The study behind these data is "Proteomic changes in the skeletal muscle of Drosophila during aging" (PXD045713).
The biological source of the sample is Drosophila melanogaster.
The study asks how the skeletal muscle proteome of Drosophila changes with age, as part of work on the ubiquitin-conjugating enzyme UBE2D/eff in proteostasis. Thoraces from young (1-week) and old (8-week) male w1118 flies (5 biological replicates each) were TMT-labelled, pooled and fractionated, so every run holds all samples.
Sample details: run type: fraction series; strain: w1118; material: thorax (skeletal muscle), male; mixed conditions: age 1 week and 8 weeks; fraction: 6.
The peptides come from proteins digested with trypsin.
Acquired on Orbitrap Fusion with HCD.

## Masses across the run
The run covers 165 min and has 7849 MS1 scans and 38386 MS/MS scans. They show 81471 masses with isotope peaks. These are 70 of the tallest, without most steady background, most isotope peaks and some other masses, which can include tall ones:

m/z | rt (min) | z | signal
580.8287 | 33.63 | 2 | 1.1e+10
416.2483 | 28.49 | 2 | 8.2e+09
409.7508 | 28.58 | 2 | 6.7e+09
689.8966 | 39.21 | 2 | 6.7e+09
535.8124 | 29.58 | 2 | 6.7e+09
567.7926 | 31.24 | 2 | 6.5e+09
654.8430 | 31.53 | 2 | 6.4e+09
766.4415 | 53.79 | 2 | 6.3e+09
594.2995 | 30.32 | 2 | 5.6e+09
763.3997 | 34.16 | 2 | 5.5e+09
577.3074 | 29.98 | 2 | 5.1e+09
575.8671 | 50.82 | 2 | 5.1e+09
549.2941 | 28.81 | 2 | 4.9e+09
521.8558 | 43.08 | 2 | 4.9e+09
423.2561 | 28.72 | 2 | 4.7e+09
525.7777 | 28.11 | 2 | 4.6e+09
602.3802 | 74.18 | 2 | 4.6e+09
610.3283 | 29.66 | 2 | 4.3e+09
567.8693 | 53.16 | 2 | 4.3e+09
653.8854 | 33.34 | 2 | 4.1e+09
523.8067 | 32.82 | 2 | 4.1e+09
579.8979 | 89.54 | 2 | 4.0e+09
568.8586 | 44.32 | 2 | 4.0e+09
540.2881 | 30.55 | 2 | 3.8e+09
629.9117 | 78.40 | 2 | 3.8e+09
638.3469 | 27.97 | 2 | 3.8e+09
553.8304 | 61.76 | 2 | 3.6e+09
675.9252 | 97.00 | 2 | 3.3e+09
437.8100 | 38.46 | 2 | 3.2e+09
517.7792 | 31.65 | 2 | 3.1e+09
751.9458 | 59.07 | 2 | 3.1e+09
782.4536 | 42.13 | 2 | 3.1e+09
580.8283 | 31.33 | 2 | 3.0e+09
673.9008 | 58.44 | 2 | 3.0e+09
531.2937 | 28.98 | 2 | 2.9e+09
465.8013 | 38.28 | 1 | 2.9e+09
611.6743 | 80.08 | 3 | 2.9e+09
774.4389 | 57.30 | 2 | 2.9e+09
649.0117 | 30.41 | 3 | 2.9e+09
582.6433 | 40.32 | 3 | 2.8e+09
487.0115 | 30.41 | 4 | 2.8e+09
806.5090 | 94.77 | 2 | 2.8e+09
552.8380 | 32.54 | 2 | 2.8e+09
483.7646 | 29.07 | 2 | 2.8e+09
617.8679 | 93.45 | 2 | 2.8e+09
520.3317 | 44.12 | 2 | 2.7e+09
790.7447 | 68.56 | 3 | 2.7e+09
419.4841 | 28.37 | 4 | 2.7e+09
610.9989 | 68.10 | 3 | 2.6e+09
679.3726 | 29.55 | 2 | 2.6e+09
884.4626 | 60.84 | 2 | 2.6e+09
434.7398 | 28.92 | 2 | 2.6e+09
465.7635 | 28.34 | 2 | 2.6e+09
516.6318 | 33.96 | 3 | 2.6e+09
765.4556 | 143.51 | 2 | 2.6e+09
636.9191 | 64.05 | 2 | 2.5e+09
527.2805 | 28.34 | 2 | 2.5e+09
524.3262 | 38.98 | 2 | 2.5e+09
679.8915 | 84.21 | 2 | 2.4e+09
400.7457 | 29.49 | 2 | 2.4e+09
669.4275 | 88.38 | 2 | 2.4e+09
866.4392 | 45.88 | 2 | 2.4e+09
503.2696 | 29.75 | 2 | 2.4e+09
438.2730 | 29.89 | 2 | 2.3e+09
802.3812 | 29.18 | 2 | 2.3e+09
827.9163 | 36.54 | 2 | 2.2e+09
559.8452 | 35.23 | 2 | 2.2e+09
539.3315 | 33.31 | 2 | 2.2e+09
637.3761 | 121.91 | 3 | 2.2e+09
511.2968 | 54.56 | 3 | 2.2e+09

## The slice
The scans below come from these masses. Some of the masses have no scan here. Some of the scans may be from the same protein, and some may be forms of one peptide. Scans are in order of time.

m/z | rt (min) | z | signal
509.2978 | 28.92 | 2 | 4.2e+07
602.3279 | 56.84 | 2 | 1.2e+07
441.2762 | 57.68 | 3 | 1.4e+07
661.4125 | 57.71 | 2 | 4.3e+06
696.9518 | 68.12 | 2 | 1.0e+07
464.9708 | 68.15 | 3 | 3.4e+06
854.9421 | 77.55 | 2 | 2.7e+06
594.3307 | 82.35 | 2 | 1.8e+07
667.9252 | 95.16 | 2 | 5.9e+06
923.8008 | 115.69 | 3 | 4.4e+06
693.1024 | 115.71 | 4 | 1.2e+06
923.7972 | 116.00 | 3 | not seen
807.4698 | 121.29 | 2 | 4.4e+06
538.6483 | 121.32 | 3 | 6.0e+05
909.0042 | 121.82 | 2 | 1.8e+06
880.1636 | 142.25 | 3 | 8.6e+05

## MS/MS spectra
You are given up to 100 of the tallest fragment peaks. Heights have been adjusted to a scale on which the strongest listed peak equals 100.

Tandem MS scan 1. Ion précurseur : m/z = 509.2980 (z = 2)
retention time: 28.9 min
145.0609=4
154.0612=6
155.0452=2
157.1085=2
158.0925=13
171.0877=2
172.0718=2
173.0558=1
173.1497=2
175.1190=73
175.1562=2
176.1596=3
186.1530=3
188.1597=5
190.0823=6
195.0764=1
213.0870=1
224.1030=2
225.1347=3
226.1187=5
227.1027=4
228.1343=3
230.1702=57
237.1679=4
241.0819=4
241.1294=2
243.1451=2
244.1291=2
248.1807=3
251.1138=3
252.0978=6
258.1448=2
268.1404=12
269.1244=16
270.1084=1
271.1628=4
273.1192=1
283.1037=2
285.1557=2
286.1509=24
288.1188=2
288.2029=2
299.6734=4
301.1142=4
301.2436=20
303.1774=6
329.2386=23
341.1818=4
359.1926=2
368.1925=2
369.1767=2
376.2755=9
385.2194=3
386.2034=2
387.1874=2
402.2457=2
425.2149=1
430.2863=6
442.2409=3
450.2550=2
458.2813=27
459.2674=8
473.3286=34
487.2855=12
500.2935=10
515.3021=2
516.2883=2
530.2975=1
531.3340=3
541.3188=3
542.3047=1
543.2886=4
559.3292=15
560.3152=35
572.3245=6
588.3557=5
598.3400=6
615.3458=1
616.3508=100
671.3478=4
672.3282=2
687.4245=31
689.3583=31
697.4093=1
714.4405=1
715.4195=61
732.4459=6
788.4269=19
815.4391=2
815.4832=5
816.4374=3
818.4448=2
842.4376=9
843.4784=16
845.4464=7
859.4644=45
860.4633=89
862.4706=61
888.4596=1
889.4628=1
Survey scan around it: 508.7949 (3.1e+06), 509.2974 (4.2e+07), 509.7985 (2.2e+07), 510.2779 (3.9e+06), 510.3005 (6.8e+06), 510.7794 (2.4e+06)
Ions assigned: 175.12 = y1 +R, 303.18 = y2 +Q, 402.25 = y3 +V, 459.27 = y4 +G, 560.32 = y5 +T, 689.36 = y6 +E, 329.24 = b1 +[+229.1629]-V, 458.28 = b2 +E, 559.33 = b3 +T, 616.35 = b4 +G, 715.42 = b5 +V, 843.48 = b6 +Q, 157.11 = y1-H2O, 158.09 = y1-NH3, 286.15 = y2-NH3, 385.22 = y3-NH3, 442.24 = y4-NH3, 542.30 = y5-H2O, 543.29 = y5-NH3, 671.35 = y6-H2O, 672.33 = y6-NH3, 541.32 = b3-H2O, 598.34 = b4-H2O, 697.41 = b5-H2O, 301.24 = a1, 430.29 = a2, 531.33 = a3, 588.36 = a4, 687.42 = a5, 815.48 = a6, 500.29 = p-H2O 2+, 228.13 = internal VQ, 258.14 = internal TGV, 270.11 = internal ETG-H2O, 285.16 = internal GVQ, 288.12 = internal ETG, 386.20 = internal TGVQ, 387.19 = internal ETGV, 230.17 = whole tag
Best match: [+229.1629]-VETGVQR
Estimated probability: 0.99
From: LP02760p (Syx8, Q6NP24)

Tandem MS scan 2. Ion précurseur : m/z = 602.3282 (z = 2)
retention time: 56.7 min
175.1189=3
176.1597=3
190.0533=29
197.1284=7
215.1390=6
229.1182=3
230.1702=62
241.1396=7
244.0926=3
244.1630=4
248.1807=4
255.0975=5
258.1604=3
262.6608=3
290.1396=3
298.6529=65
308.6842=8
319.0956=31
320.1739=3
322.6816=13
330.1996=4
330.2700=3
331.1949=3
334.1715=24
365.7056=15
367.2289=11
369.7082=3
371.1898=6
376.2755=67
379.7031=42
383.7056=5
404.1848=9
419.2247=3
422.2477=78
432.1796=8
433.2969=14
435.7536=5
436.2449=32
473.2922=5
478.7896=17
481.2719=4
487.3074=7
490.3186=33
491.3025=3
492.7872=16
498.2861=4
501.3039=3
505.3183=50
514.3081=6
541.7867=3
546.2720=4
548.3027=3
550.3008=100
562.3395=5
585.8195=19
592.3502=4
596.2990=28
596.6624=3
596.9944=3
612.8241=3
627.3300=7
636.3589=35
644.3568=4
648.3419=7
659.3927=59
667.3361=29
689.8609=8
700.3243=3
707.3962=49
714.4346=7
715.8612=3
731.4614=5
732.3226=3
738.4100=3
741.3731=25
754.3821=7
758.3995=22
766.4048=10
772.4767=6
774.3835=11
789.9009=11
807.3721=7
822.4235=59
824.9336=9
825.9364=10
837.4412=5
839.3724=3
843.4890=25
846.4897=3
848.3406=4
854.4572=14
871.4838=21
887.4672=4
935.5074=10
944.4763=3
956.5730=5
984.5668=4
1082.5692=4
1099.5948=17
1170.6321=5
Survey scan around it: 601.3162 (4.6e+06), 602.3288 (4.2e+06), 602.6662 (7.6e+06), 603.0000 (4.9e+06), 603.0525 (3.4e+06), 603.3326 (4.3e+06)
Ions assigned: 376.28 = y1 +K[+229.1629], 433.30 = y2 +G, 562.34 = y3 +E, 659.39 = y4 +P, 330.20 = y4 2+, 772.48 = y5 +I, 190.05 = b1 +[+42.0106]-M[+15.9949], 319.10 = b2 +E, 432.18 = b3 +I, 255.10 = b2-CH4SO, 404.18 = a3, 230.17 = whole tag
Best match: [+42.0106]-M[+15.9949]EIIPEGK[+229.1629]
Estimated probability: 0.99
From: RE58324p (anon-WO02059370.23, Q9VR30)
Likely interfering peptide: [+229.1629]-REENLIDAMEK[+229.1629]/3 at m/z 602.66, with 505.32 = y2, 636.36 = y3, 644.36 = b3, 707.40 = y4, 758.40 = b4, 822.42 = y5, 871.48 = b5, 935.51 = y6, 984.57 = b6, 1099.59 = b7, 1170.63 = b8

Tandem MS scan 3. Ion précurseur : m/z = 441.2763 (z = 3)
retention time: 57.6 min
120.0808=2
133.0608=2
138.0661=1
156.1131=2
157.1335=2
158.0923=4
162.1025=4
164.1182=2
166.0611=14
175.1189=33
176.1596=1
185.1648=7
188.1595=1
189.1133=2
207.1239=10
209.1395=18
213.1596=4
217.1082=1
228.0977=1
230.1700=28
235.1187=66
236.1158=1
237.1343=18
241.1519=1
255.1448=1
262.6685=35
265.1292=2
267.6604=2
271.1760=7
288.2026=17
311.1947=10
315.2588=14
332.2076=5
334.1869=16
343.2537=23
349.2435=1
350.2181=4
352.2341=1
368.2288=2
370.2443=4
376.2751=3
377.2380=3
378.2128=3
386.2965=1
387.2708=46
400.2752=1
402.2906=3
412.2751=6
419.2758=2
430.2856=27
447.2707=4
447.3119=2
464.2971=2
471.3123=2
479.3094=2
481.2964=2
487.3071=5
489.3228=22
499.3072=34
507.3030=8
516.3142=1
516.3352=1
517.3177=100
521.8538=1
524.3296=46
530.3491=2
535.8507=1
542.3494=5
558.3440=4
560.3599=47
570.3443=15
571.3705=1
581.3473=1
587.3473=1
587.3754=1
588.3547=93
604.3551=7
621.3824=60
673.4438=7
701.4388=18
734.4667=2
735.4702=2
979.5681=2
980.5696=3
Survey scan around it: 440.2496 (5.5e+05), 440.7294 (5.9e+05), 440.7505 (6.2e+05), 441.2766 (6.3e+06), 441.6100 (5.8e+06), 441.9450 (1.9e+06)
Ions assigned: 175.12 = y1 +R, 288.20 = y2 +I, 387.27 = y3 +V, 524.33 = y4 +H, 262.67 = y4 2+, 621.38 = y5 +P, 311.19 = y5 2+, 734.47 = y6 +L, 979.57 = y9 +SSA, 343.25 = b1 +[+229.1629]-I, 430.29 = b2 +S, 517.32 = b3 +S, 588.35 = b4 +A, 701.44 = b5 +L, 158.09 = y1-NH3, 271.18 = y2-NH3, 370.24 = y3-NH3, 507.30 = y4-NH3, 604.36 = y5-NH3, 412.28 = b2-H2O, 499.31 = b3-H2O, 570.34 = b4-H2O, 315.26 = a1, 402.29 = a2, 489.32 = a3, 560.36 = a4, 673.44 = a5, 185.16 = internal VI-CO, 207.12 = internal PH-CO, 209.14 = internal HV-CO, 213.16 = internal VI, 235.12 = internal PH, 237.13 = internal HV, 334.19 = internal PHV, 350.22 = internal HVI, 447.27 = internal LPHV, 230.17 = whole tag
Best match: [+229.1629]-ISSALPHVIR
Estimated probability: 0.99
From: Cysteine desulfurase, mitochondrial (Nfs1, Q9VKD3)

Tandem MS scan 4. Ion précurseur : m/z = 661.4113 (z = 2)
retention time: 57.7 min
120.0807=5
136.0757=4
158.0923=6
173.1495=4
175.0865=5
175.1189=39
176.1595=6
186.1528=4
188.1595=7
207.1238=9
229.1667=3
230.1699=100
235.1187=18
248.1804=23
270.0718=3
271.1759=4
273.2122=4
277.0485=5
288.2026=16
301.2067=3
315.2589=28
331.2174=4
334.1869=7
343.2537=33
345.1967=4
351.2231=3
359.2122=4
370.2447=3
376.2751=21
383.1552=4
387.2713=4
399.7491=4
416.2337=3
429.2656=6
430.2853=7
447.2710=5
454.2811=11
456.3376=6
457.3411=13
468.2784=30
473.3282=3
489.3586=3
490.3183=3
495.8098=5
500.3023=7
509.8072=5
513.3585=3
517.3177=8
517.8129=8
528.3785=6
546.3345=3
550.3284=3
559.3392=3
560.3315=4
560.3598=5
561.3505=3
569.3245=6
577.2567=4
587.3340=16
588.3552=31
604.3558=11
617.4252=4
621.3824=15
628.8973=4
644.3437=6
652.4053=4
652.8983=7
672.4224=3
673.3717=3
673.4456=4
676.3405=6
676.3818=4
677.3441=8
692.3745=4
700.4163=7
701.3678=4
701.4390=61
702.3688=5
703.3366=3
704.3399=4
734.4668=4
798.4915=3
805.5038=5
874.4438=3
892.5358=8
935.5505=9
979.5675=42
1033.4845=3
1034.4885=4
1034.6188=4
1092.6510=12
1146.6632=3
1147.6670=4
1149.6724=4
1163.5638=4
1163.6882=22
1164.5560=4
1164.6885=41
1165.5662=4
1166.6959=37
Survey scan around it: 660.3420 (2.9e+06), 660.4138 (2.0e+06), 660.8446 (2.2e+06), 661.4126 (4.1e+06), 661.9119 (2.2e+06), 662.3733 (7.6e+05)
Same neutral mass as scan 3, at another charge and at about the same time. The peaks in common include scan 3's b4, b5, y1, y2, y3, y5, y6 and y9.
Ions assigned: 175.12 = y1 +R, 288.20 = y2 +I, 387.27 = y3 +V, 621.38 = y5 +PH, 734.47 = y6 +L, 805.50 = y7 +A, 892.54 = y8 +S, 979.57 = y9 +S, 343.25 = b1 +[+229.1629]-I, 430.29 = b2 +S, 517.32 = b3 +S, 588.36 = b4 +A, 701.44 = b5 +L, 798.49 = b6 +P, 935.55 = b7 +H, 468.28 = b7 2+, 1034.62 = b8 +V, 517.81 = b8 2+, 158.09 = y1-NH3, 271.18 = y2-NH3, 370.24 = y3-NH3, 604.36 = y5-NH3, 315.26 = a1, 560.36 = a4, 673.45 = a5, 652.41 = p-H2O 2+, 652.90 = p-NH3 2+, 334.19 = internal PHV, 447.27 = internal LPHV, 230.17 = whole tag
Best match: [+229.1629]-ISSALPHVIR
Estimated probability: 0.99
From: Cysteine desulfurase, mitochondrial (Nfs1, Q9VKD3)

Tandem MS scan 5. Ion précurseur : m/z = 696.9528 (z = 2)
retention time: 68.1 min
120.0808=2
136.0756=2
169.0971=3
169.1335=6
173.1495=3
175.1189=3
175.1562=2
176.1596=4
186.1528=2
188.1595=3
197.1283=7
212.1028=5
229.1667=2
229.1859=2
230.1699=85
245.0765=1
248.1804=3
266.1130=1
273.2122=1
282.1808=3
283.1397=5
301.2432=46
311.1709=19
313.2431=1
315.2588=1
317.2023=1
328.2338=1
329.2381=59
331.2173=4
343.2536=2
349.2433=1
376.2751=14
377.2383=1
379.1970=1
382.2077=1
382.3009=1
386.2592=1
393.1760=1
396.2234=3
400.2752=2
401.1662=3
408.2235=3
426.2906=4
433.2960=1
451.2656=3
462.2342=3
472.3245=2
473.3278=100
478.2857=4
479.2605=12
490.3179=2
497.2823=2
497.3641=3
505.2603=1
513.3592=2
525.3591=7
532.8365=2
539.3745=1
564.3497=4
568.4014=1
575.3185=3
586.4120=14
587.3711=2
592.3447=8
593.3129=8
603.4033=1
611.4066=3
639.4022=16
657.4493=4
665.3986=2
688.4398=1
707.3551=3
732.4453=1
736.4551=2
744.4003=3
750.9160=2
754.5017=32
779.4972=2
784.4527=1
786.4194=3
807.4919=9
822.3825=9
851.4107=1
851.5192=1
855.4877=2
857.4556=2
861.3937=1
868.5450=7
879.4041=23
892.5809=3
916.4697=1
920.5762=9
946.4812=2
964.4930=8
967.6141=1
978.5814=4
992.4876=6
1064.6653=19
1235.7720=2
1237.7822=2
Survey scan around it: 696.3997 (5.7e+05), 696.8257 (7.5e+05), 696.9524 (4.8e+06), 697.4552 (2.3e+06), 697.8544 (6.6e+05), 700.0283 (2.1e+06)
Ions assigned: 376.28 = y1 +K[+229.1629], 473.33 = y2 +P, 586.41 = y3 +L, 657.45 = y4 +A, 754.50 = y5 +P, 868.55 = y6 +N, 967.61 = y7 +V, 1064.67 = y8 +P, 532.84 = y8 2+, 329.24 = b1 +[+229.1629]-V, 426.29 = b2 +P, 525.36 = b3 +V, 639.40 = b4 +N, 736.46 = b5 +P, 807.49 = b6 +A, 920.58 = b7 +L, 568.40 = y3-H2O, 851.52 = y6-NH3, 301.24 = a1, 497.36 = a3, 611.41 = a4, 779.50 = a6, 892.58 = a7, 688.44 = p-NH3 2+, 169.10 = internal PA, 169.13 = internal PV-CO, 197.13 = internal PV, 212.10 = internal NP, 282.18 = internal PAL, 283.14 = internal NPA, 311.17 = internal PVN, 382.21 = internal VNPA, 396.22 = internal NPAL, 408.22 = internal PVNP, 479.26 = internal PVNPA, 592.34 = internal PVNPAL, 230.17 = whole tag
Best match: [+229.1629]-VPVNPALPK[+229.1629]
Estimated probability: 0.99
From: Probable aminoacyl tRNA synthase complex-interacting multifunctional protein 2 (AIMP2, Q9VUR3)

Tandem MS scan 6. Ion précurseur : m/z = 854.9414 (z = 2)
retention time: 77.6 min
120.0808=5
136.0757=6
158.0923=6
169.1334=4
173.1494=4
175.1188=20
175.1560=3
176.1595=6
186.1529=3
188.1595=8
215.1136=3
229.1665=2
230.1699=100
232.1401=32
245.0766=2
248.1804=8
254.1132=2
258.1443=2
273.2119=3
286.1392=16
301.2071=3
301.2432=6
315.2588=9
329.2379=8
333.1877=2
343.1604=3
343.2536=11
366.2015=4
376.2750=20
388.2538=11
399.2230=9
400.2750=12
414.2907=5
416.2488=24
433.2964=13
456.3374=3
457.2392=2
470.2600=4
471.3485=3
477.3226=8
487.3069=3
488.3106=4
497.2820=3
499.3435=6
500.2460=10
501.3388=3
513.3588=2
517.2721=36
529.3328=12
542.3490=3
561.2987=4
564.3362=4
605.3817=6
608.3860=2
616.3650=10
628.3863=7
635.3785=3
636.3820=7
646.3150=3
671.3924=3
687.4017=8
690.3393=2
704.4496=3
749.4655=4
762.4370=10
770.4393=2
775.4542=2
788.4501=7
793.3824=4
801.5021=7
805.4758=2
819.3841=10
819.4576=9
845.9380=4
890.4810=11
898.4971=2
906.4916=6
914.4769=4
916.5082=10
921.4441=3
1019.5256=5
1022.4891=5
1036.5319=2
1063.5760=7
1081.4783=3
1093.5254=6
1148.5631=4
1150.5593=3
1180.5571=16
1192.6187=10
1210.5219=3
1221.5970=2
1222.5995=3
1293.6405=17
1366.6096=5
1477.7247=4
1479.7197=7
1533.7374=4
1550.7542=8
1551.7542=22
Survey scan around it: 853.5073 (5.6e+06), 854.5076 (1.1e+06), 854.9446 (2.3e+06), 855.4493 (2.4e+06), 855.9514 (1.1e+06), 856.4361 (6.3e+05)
Ions assigned: 175.12 = y1 +R, 333.19 = y3 +SA, 517.27 = y5 +PS, 646.32 = y6 +E, 793.38 = y7 +F, 921.44 = y8 +Q, 1022.49 = y9 +T, 1093.53 = y10 +A, 1180.56 = y11 +S, 1293.64 = y12 +L, 416.25 = b1 +[+229.1629]-W, 529.33 = b2 +L, 616.37 = b3 +S, 687.40 = b4 +A, 788.45 = b5 +T, 916.51 = b6 +Q, 1063.58 = b7 +F, 1192.62 = b8 +E, 158.09 = y1-NH3, 500.25 = y5-NH3, 770.44 = b5-H2O, 898.50 = b6-H2O, 388.25 = a1, 501.34 = a2, 845.94 = p-H2O 2+, 343.16 = internal PSSA, 120.08 = imm(F), 230.17 = whole tag
Best match: [+229.1629]-WLSATQFEPSSAR
Estimated probability: 0.90
From: Aminopeptidase (CG11955, Q95SR0)
Likely interfering peptide: [+229.1629]-LGVEFDEETLDGR/2 at m/z 854.93, with 232.14 = y2, 400.28 = b2, 499.34 = b3, 561.30 = y5, 628.39 = b4, 690.34 = y6, 775.45 = b5, 819.38 = y7, 890.48 = b6, 1019.53 = b7, 1081.48 = y9, 1148.56 = b8, 1210.52 = y10, 1366.61 = y12, 1477.72 = b11

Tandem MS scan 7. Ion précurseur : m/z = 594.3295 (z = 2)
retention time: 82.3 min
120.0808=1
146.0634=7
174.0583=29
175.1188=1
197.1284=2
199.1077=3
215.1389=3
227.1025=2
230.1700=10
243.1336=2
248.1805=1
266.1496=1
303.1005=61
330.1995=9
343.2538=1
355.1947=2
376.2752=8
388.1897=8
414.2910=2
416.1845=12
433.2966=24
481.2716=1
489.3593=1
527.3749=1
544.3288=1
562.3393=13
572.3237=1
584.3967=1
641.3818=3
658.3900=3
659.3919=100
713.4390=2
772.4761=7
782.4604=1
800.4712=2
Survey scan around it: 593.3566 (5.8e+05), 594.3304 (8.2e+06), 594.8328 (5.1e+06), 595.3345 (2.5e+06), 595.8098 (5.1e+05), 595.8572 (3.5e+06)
Relative to scan 2, the neutral mass is about 16.00 Da lighter. Recurring here: that scan's y1, y2, y3, y4, y4 2+ and y5. Shifted by that mass: scan 2's b1 to 174.06, b2 to 303.10, b3 to 416.18.
Ions assigned: 376.28 = y1 +K[+229.1629], 433.30 = y2 +G, 562.34 = y3 +E, 659.39 = y4 +P, 330.20 = y4 2+, 772.48 = y5 +I, 174.06 = b1 +[+42.0106]-M, 303.10 = b2 +E, 416.18 = b3 +I, 544.33 = y3-H2O, 641.38 = y4-H2O, 146.06 = a1, 388.19 = a3, 199.11 = internal PE-CO, 215.14 = internal EI-CO, 227.10 = internal PE, 243.13 = internal EI, 230.17 = whole tag
Best match: [+42.0106]-MEIIPEGK[+229.1629]
Estimated probability: 0.99
From: RE58324p (anon-WO02059370.23, Q9VR30)

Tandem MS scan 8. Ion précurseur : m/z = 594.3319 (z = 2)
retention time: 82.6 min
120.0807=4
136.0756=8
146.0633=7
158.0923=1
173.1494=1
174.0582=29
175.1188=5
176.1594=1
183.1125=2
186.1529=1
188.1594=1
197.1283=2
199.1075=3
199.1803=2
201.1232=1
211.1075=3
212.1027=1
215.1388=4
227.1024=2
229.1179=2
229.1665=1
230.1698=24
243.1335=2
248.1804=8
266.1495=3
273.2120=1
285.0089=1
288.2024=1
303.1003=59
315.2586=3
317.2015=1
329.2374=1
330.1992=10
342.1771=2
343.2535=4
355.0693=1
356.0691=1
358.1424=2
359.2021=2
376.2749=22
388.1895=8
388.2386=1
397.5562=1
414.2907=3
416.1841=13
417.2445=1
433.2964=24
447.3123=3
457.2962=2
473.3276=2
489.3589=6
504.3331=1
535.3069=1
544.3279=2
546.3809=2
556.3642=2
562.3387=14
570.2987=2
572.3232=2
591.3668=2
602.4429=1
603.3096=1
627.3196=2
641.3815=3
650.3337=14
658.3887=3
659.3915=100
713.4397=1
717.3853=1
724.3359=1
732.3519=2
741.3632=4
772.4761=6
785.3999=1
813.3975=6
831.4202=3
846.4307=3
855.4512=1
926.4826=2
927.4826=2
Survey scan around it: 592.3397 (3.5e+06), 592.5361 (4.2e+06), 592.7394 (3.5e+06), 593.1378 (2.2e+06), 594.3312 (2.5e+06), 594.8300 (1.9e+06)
Same precursor as scan 7 and at about the same time. The peaks in common include that scan's b2, b3, y1, y2, y3, y4, y4 2+ and y5.
Ions assigned: 376.27 = y1 +K[+229.1629], 433.30 = y2 +G, 562.34 = y3 +E, 659.39 = y4 +P, 330.20 = y4 2+, 772.48 = y5 +I, 174.06 = b1 +[+42.0106]-M, 303.10 = b2 +E, 416.18 = b3 +I, 544.33 = y3-H2O, 641.38 = y4-H2O, 146.06 = a1, 388.19 = a3, 199.11 = internal PE-CO, 215.14 = internal EI-CO, 227.10 = internal PE, 243.13 = internal EI, 230.17 = whole tag
Best match: [+42.0106]-MEIIPEGK[+229.1629]
Estimated probability: 0.99
From: RE58324p (anon-WO02059370.23, Q9VR30)

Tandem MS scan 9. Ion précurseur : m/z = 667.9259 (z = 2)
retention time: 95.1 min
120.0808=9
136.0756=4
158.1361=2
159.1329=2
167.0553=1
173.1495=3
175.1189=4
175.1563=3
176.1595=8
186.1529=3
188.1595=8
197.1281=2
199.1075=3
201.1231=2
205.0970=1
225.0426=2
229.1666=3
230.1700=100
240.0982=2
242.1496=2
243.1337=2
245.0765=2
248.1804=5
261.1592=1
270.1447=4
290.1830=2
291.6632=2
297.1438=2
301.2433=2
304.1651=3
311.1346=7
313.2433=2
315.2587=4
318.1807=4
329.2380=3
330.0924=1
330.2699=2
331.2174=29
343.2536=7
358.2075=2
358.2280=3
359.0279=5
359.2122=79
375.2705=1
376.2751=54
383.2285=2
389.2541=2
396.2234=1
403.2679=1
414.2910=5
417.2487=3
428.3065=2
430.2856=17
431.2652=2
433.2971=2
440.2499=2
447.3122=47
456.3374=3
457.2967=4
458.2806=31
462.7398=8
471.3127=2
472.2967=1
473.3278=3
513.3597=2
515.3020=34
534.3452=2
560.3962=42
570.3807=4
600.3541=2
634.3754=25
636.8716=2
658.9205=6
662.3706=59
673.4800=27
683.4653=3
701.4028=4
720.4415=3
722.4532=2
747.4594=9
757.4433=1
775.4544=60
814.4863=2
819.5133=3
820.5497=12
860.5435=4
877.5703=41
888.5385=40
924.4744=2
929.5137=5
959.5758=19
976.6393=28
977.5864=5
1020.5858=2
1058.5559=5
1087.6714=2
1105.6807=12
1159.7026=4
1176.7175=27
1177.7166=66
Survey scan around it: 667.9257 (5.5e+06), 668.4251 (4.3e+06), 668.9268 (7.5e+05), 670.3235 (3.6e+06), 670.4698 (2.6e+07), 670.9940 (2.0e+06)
Ions assigned: 376.28 = y1 +K[+229.1629], 447.31 = y2 +A, 560.40 = y3 +L, 673.48 = y4 +L, 820.55 = y5 +F, 877.57 = y6 +G, 976.64 = y7 +V, 359.21 = b1 +[+229.1629]-E, 458.28 = b2 +V, 515.30 = b3 +G, 662.37 = b4 +F, 775.45 = b5 +L, 888.54 = b6 +L, 959.58 = b7 +A, 860.54 = y6-NH3, 757.44 = b5-H2O, 331.22 = a1, 430.29 = a2, 634.38 = a4, 747.46 = a5, 658.92 = p-H2O 2+, 205.10 = internal GF, 261.16 = internal FL, 304.17 = internal VGF, 318.18 = internal GFL, 417.25 = internal VGFL, 431.27 = internal GFLL, 120.08 = imm(F), 230.17 = whole tag
Best match: [+229.1629]-EVGFLLAK[+229.1629]
Estimated probability: 0.99
From: Aminopeptidase (CG11955, Q95SR0)

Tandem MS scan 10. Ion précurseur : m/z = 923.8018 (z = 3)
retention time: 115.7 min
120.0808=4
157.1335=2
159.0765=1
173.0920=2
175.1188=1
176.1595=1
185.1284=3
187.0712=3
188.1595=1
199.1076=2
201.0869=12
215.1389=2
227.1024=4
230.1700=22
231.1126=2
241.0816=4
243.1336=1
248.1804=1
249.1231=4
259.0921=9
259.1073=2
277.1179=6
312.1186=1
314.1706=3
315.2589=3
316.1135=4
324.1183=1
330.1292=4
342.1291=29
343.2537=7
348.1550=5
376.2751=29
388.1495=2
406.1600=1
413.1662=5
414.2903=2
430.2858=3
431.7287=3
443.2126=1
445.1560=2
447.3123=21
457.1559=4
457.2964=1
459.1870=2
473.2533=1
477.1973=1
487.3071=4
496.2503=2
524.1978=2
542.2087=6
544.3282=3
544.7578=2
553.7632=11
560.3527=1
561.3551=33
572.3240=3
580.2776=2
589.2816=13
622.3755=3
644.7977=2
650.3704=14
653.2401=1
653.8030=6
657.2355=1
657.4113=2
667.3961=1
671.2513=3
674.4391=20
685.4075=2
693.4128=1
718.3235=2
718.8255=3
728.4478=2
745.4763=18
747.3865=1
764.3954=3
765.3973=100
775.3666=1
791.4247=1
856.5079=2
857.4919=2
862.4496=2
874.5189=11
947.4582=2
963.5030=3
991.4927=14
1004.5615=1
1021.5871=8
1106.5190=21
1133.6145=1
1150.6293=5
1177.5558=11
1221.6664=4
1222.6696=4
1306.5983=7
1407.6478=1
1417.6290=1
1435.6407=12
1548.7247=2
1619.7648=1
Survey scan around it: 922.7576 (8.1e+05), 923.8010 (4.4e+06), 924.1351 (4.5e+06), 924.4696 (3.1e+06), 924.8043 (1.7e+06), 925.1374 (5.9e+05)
Ions assigned: 376.28 = y1 +K[+229.1629], 447.31 = y2 +A, 561.36 = y3 +N, 674.44 = y4 +L, 745.48 = y5 +A, 874.52 = y6 +E, 1021.59 = y7 +F, 1150.63 = y8 +E, 1221.67 = y9 +A, 343.25 = b1 +[+229.1629]-L, 430.29 = b2 +S, 487.31 = b3 +G, 650.37 = b4 +Y, 765.40 = b5 +D, 862.45 = b6 +P, 991.49 = b7 +E, 1106.52 = b8 +D, 1177.56 = b9 +A, 1306.60 = b10 +E, 1435.64 = b11 +E, 1548.72 = b12 +L, 1619.76 = b13 +A, 544.33 = y3-NH3, 657.41 = y4-NH3, 728.45 = y5-NH3, 856.51 = y6-H2O, 857.49 = y6-NH3, 1004.56 = y7-NH3, 747.39 = b5-H2O, 1417.63 = b11-H2O, 315.26 = a1, 622.38 = a4, 963.50 = a7, 1407.65 = a11, 157.13 = internal LA-CO, 159.08 = internal DA-CO, 173.09 = internal AE-CO, 185.13 = internal LA, 187.07 = internal DA, 199.11 = internal PE-CO, 201.09 = internal AE, 215.14 = internal EL-CO, 227.10 = internal PE, 241.08 = internal EE-H2O, 243.13 = internal EL, 249.12 = internal EF-CO, 259.09 = internal EE, 259.11 = internal EF-H2O, 277.12 = internal EF, 312.12 = internal AEE-H2O, 314.17 = internal ELA, 316.11 = internal EDA, 324.12 = internal DPE-H2O, 330.13 = internal AEE, 342.13 = internal DPE, 348.16 = internal AEF, 388.15 = internal EFE-H2O, 406.16 = internal EFE, 413.17 = internal PEDA, 443.21 = internal AEEL, 445.16 = internal EDAE, 457.16 = internal DPED, 477.20 = internal AEFE, 542.21 = internal PEDAE, 671.25 = internal PEDAEE, 120.08 = imm(F), 230.17 = whole tag, 1222.67 = y9 iso1
Best match: [+229.1629]-LSGYDPEDAEELAEFEALNAK[+229.1629]
Estimated probability: 0.99
From: FI17817p1 (Tango5, Q9W2S1)

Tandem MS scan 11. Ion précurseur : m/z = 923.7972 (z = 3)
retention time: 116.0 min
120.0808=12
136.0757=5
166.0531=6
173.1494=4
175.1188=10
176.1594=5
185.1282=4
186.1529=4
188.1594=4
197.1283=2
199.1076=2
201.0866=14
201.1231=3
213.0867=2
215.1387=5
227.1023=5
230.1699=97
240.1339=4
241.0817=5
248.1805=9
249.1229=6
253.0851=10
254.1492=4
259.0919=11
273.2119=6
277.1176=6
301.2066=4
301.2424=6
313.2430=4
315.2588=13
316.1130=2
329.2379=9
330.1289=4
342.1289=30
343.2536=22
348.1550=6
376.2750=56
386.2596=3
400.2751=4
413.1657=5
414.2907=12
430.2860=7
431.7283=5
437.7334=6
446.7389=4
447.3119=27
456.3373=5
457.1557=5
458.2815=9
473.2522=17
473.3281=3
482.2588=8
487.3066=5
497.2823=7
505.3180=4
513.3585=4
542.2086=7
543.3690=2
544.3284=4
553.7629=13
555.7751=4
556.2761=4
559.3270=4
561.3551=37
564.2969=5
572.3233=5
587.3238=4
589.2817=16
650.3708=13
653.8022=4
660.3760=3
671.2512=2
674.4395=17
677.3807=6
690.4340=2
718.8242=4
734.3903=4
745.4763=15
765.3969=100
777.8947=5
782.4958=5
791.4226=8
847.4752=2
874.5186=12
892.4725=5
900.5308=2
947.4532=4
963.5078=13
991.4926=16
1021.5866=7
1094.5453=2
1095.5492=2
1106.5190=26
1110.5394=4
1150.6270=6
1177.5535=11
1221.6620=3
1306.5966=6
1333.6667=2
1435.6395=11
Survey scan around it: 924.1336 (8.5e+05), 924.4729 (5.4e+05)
Same precursor as scan 10 and at about the same time. Shared peaks include that scan's y2, y3, y4, y5, y6, y7, y8 and y9.
Ions assigned: 376.28 = y1 +K[+229.1629], 447.31 = y2 +A, 561.36 = y3 +N, 674.44 = y4 +L, 745.48 = y5 +A, 874.52 = y6 +E, 1021.59 = y7 +F, 1150.63 = y8 +E, 1221.66 = y9 +A, 343.25 = b1 +[+229.1629]-L, 430.29 = b2 +S, 487.31 = b3 +G, 650.37 = b4 +Y, 765.40 = b5 +D, 991.49 = b7 +PE, 1106.52 = b8 +D, 1177.55 = b9 +A, 1306.60 = b10 +E, 1435.64 = b11 +E, 544.33 = y3-NH3, 315.26 = a1, 185.13 = internal LA, 199.11 = internal PE-CO, 201.09 = internal AE, 213.09 = internal DP, 227.10 = internal PE, 241.08 = internal EE-H2O, 249.12 = internal EF-CO, 259.09 = internal EE, 277.12 = internal EF, 316.11 = internal EDA, 330.13 = internal AEE, 342.13 = internal DPE, 348.16 = internal AEF, 413.17 = internal PEDA, 457.16 = internal DPED, 542.21 = internal PEDAE, 671.25 = internal PEDAEE, 120.08 = imm(F), 136.08 = imm(Y), 230.17 = whole tag
Best match: [+229.1629]-LSGYDPEDAEELAEFEALNAK[+229.1629]
Estimated probability: 0.99
From: FI17817p1 (Tango5, Q9W2S1)

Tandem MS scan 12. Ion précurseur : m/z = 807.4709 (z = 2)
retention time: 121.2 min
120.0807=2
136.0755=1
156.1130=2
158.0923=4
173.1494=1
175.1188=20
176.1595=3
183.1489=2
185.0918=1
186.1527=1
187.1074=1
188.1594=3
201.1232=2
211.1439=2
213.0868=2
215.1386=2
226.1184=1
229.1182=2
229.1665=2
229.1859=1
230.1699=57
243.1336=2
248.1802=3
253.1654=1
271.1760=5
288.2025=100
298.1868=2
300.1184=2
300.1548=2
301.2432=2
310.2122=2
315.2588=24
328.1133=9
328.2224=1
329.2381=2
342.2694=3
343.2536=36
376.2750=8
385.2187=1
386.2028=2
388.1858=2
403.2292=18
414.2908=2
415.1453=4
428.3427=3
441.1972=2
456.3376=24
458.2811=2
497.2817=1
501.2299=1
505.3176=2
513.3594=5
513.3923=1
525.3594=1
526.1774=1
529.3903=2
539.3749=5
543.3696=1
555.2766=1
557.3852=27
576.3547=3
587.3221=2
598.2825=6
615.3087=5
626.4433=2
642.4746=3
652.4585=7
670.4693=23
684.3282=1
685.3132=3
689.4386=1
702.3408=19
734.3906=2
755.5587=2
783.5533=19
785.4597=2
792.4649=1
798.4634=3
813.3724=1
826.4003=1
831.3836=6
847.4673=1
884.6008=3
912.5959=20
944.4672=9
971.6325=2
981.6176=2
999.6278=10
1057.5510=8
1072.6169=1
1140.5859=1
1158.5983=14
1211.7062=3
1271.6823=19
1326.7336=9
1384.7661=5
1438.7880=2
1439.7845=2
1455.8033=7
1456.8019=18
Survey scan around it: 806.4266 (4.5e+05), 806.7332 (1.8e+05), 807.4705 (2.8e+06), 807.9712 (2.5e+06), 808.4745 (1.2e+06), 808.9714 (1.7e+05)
Ions assigned: 175.12 = y1 +R, 288.20 = y2 +L, 403.23 = y3 +D, 615.31 = y5 +PD, 702.34 = y6 +S, 831.38 = y7 +E, 944.47 = y8 +L, 1057.55 = y9 +L, 1158.60 = y10 +T, 1271.68 = y11 +L, 343.25 = b1 +[+229.1629]-I, 456.34 = b2 +L, 557.39 = b3 +T, 670.47 = b4 +L, 783.55 = b5 +L, 912.60 = b6 +E, 999.63 = b7 +S, 1211.71 = b9 +PD, 1326.73 = b10 +D, 158.09 = y1-NH3, 271.18 = y2-NH3, 385.22 = y3-H2O, 386.20 = y3-NH3, 501.23 = y4-NH3, 598.28 = y5-NH3, 684.33 = y6-H2O, 685.31 = y6-NH3, 813.37 = y7-H2O, 1140.59 = y10-H2O, 539.37 = b3-H2O, 652.46 = b4-H2O, 981.62 = b7-H2O, 315.26 = a1, 428.34 = a2, 529.39 = a3, 642.47 = a4, 755.56 = a5, 884.60 = a6, 971.63 = a7, 798.46 = p-H2O 2+, 185.09 = internal SP, 201.12 = internal DL-CO, 213.09 = internal PD, 215.14 = internal LT, 229.12 = internal DL, 243.13 = internal LE, 300.12 = internal SPD, 310.21 = internal LTL-H2O, 328.11 = internal PDD, 328.22 = internal LTL, 415.15 = internal SPDD, 441.20 = internal PDDL, 230.17 = whole tag
Best match: [+229.1629]-ILTLLESPDDLR
Estimated probability: 0.99
From: Aminopeptidase (CG11955, Q95SR0)

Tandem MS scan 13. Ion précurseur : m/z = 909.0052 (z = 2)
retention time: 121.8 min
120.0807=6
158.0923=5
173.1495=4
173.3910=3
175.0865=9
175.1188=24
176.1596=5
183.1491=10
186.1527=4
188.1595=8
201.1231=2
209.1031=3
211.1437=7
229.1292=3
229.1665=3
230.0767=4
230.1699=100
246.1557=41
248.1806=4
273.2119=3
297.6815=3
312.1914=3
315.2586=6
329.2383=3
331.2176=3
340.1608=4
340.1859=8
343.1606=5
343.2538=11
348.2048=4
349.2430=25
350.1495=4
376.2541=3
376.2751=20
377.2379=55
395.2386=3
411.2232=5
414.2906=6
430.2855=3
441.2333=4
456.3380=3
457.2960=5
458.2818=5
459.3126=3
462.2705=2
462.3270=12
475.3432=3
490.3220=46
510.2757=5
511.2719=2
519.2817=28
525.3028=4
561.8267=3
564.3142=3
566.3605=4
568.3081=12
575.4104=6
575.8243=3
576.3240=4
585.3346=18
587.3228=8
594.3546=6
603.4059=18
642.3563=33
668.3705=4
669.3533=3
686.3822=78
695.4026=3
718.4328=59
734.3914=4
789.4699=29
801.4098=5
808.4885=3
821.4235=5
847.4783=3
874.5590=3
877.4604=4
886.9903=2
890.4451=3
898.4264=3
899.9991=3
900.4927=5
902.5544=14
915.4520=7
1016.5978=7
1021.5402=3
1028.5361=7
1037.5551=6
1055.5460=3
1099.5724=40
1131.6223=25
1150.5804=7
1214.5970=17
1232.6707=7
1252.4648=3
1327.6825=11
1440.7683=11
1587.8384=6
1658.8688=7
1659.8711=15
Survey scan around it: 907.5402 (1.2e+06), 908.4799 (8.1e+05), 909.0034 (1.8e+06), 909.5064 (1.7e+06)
Ions assigned: 175.12 = y1 +R, 246.16 = y2 +A, 585.33 = y5 +PLE, 686.38 = y6 +T, 801.41 = y7 +D, 915.45 = y8 +N, 1028.54 = y9 +L, 1099.57 = y10 +A, 1214.60 = y11 +D, 1327.68 = y12 +I, 1440.77 = y13 +L, 377.24 = b1 +[+229.1629]-F, 490.32 = b2 +L, 603.41 = b3 +I, 718.43 = b4 +D, 789.47 = b5 +A, 902.55 = b6 +L, 1016.60 = b7 +N, 1131.62 = b8 +D, 1232.67 = b9 +T, 158.09 = y1-NH3, 229.13 = y2-NH3, 568.31 = y5-NH3, 668.37 = y6-H2O, 669.35 = y6-NH3, 898.43 = y8-NH3, 349.24 = a1, 462.33 = a2, 575.41 = a3, 874.56 = a6, 900.00 = p-H2O 2+, 900.49 = p-NH3 2+, 183.15 = internal PL-CO, 211.14 = internal PL, 230.08 = internal ND, 312.19 = internal TPL, 340.19 = internal PLE, 343.16 = internal LND, 411.22 = internal PLEA, 441.23 = internal TPLE, 120.08 = imm(F), 230.17 = whole tag
Best match: [+229.1629]-FLIDALNDTPLEAR
Estimated probability: 0.99
From: Twenty-four, isoform B (tyf, Q9W4M7)

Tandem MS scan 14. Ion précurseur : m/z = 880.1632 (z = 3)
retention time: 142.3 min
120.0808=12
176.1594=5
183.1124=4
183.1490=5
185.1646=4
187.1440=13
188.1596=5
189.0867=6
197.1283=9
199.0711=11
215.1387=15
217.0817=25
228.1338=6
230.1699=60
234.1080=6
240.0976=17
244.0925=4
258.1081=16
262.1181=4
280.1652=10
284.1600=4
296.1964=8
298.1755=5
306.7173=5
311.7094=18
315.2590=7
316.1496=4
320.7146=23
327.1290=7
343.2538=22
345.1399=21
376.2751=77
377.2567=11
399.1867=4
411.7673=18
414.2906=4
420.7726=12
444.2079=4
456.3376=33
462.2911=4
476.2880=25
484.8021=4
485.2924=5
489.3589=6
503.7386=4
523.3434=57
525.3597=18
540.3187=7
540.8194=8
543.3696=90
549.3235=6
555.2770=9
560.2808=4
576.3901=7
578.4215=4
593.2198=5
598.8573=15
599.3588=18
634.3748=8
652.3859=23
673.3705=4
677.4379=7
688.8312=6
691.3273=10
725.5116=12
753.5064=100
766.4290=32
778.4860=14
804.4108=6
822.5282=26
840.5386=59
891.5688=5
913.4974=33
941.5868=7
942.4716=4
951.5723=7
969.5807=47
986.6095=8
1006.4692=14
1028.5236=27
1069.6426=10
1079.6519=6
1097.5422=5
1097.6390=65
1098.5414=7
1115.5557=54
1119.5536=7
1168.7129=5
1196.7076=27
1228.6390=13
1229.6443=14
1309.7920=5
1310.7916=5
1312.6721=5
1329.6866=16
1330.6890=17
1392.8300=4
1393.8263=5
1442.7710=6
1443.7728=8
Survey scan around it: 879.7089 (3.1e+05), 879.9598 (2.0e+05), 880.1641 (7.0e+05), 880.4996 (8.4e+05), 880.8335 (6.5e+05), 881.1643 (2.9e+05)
Ions assigned: 376.28 = y1 +K[+229.1629], 523.34 = y2 +F, 652.39 = y3 +E, 766.43 = y4 +N, 913.50 = y5 +F, 1028.52 = y6 +D, 1115.56 = y7 +S, 1228.64 = y8 +L, 1329.69 = y9 +T, 1442.77 = y10 +I, 343.25 = b1 +[+229.1629]-L, 456.34 = b2 +L, 543.37 = b3 +S, 753.51 = b5 +PL, 840.54 = b6 +S, 969.58 = b7 +E, 1097.64 = b8 +Q, 1196.71 = b9 +V, 1309.79 = b10 +I, 634.37 = y3-H2O, 1097.54 = y7-H2O, 1312.67 = y9-NH3, 525.36 = b3-H2O, 822.53 = b6-H2O, 951.57 = b7-H2O, 1392.83 = b11-H2O, 315.26 = a1, 725.51 = a5, 941.59 = a7, 1069.64 = a8, 1168.71 = a9, 187.14 = internal IT-CO, 189.09 = internal SE-CO, 197.13 = internal IT-H2O, 199.07 = internal SE-H2O, 215.14 = internal IT, 217.08 = internal SE, 228.13 = internal QV, 240.10 = internal EQ-H2O, 244.09 = internal NE, 258.11 = internal EQ, 262.12 = internal FN, 280.17 = internal LSP-H2O, 298.18 = internal LSP, 316.15 = internal LSD, 327.13 = internal SEQ-H2O, 345.14 = internal SEQ, 444.21 = internal SEQV, 555.28 = internal PLSEQ, 120.08 = imm(F), 230.17 = whole tag, 1098.54 = y7-H2O iso1, 1229.64 = y8 iso1, 1310.79 = b10 iso1, 1330.69 = y9 iso1, 1393.83 = b11-H2O iso1, 1443.77 = y10 iso1
Best match: [+229.1629]-LLSPLSEQVITLSDFNEFK[+229.1629]
Estimated probability: 0.99
From: a variant or close relative of Aminopeptidase (CG11955, Q95SR0)
Likely interfering peptide: [+229.1629]-M[+15.9949]EGQLSDLQEALTSITTSLK[+229.1629]/3 at m/z 880.48, with 489.36 = y2, 576.39 = y3, 677.44 = y4, 691.33 = b4, 778.49 = y5, 804.41 = b5, 891.57 = y6, 1006.47 = b7, 1079.65 = y8, 1119.55 = b8

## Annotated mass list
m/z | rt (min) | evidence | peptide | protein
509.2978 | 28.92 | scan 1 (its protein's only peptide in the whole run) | [+229.1629]-VETGVQR | Syx8 (rests on one peptide)
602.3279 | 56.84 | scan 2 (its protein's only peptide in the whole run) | [+42.0106]-M[+15.9949]EIIPEGK[+229.1629] | RE58324p (Q9VR30) (rests on one peptide)
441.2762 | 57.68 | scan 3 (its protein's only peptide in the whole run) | [+229.1629]-ISSALPHVIR | Nfs1 (rests on one peptide)
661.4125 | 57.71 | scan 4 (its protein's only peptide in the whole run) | [+229.1629]-ISSALPHVIR | Nfs1 (rests on one peptide)
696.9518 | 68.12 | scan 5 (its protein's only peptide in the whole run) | [+229.1629]-VPVNPALPK[+229.1629] | AIMP2 (rests on one peptide)
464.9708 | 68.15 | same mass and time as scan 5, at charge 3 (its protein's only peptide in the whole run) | [+229.1629]-VPVNPALPK[+229.1629] | AIMP2 (rests on one peptide)
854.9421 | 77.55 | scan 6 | [+229.1629]-WLSATQFEPSSAR | Aminopeptidase (Q95SR0)
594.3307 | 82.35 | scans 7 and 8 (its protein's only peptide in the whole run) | [+42.0106]-MEIIPEGK[+229.1629] | RE58324p (Q9VR30) (rests on one peptide)
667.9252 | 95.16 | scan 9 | [+229.1629]-EVGFLLAK[+229.1629] | Aminopeptidase (Q95SR0)
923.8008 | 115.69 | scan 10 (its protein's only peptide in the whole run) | [+229.1629]-LSGYDPEDAEELAEFEALNAK[+229.1629] | Tango5 (rests on one peptide)
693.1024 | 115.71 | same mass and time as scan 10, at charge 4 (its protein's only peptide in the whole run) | [+229.1629]-LSGYDPEDAEELAEFEALNAK[+229.1629] | Tango5 (rests on one peptide)
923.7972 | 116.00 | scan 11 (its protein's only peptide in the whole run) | [+229.1629]-LSGYDPEDAEELAEFEALNAK[+229.1629] | Tango5 (rests on one peptide)
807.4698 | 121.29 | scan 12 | [+229.1629]-ILTLLESPDDLR | Aminopeptidase (Q95SR0)
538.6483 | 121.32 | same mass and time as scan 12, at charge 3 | [+229.1629]-ILTLLESPDDLR | Aminopeptidase (Q95SR0)
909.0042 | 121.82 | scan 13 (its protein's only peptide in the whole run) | [+229.1629]-FLIDALNDTPLEAR | tyf (rests on one peptide)
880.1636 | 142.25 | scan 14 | [+229.1629]-LLSPLSEQVITLSDFNEFK[+229.1629] | a variant or close relative of Aminopeptidase (Q95SR0)

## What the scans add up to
- Scans 6, 9, 12 and 14: 4 peptides of Aminopeptidase (CG11955, Q95SR0) or of its close relatives.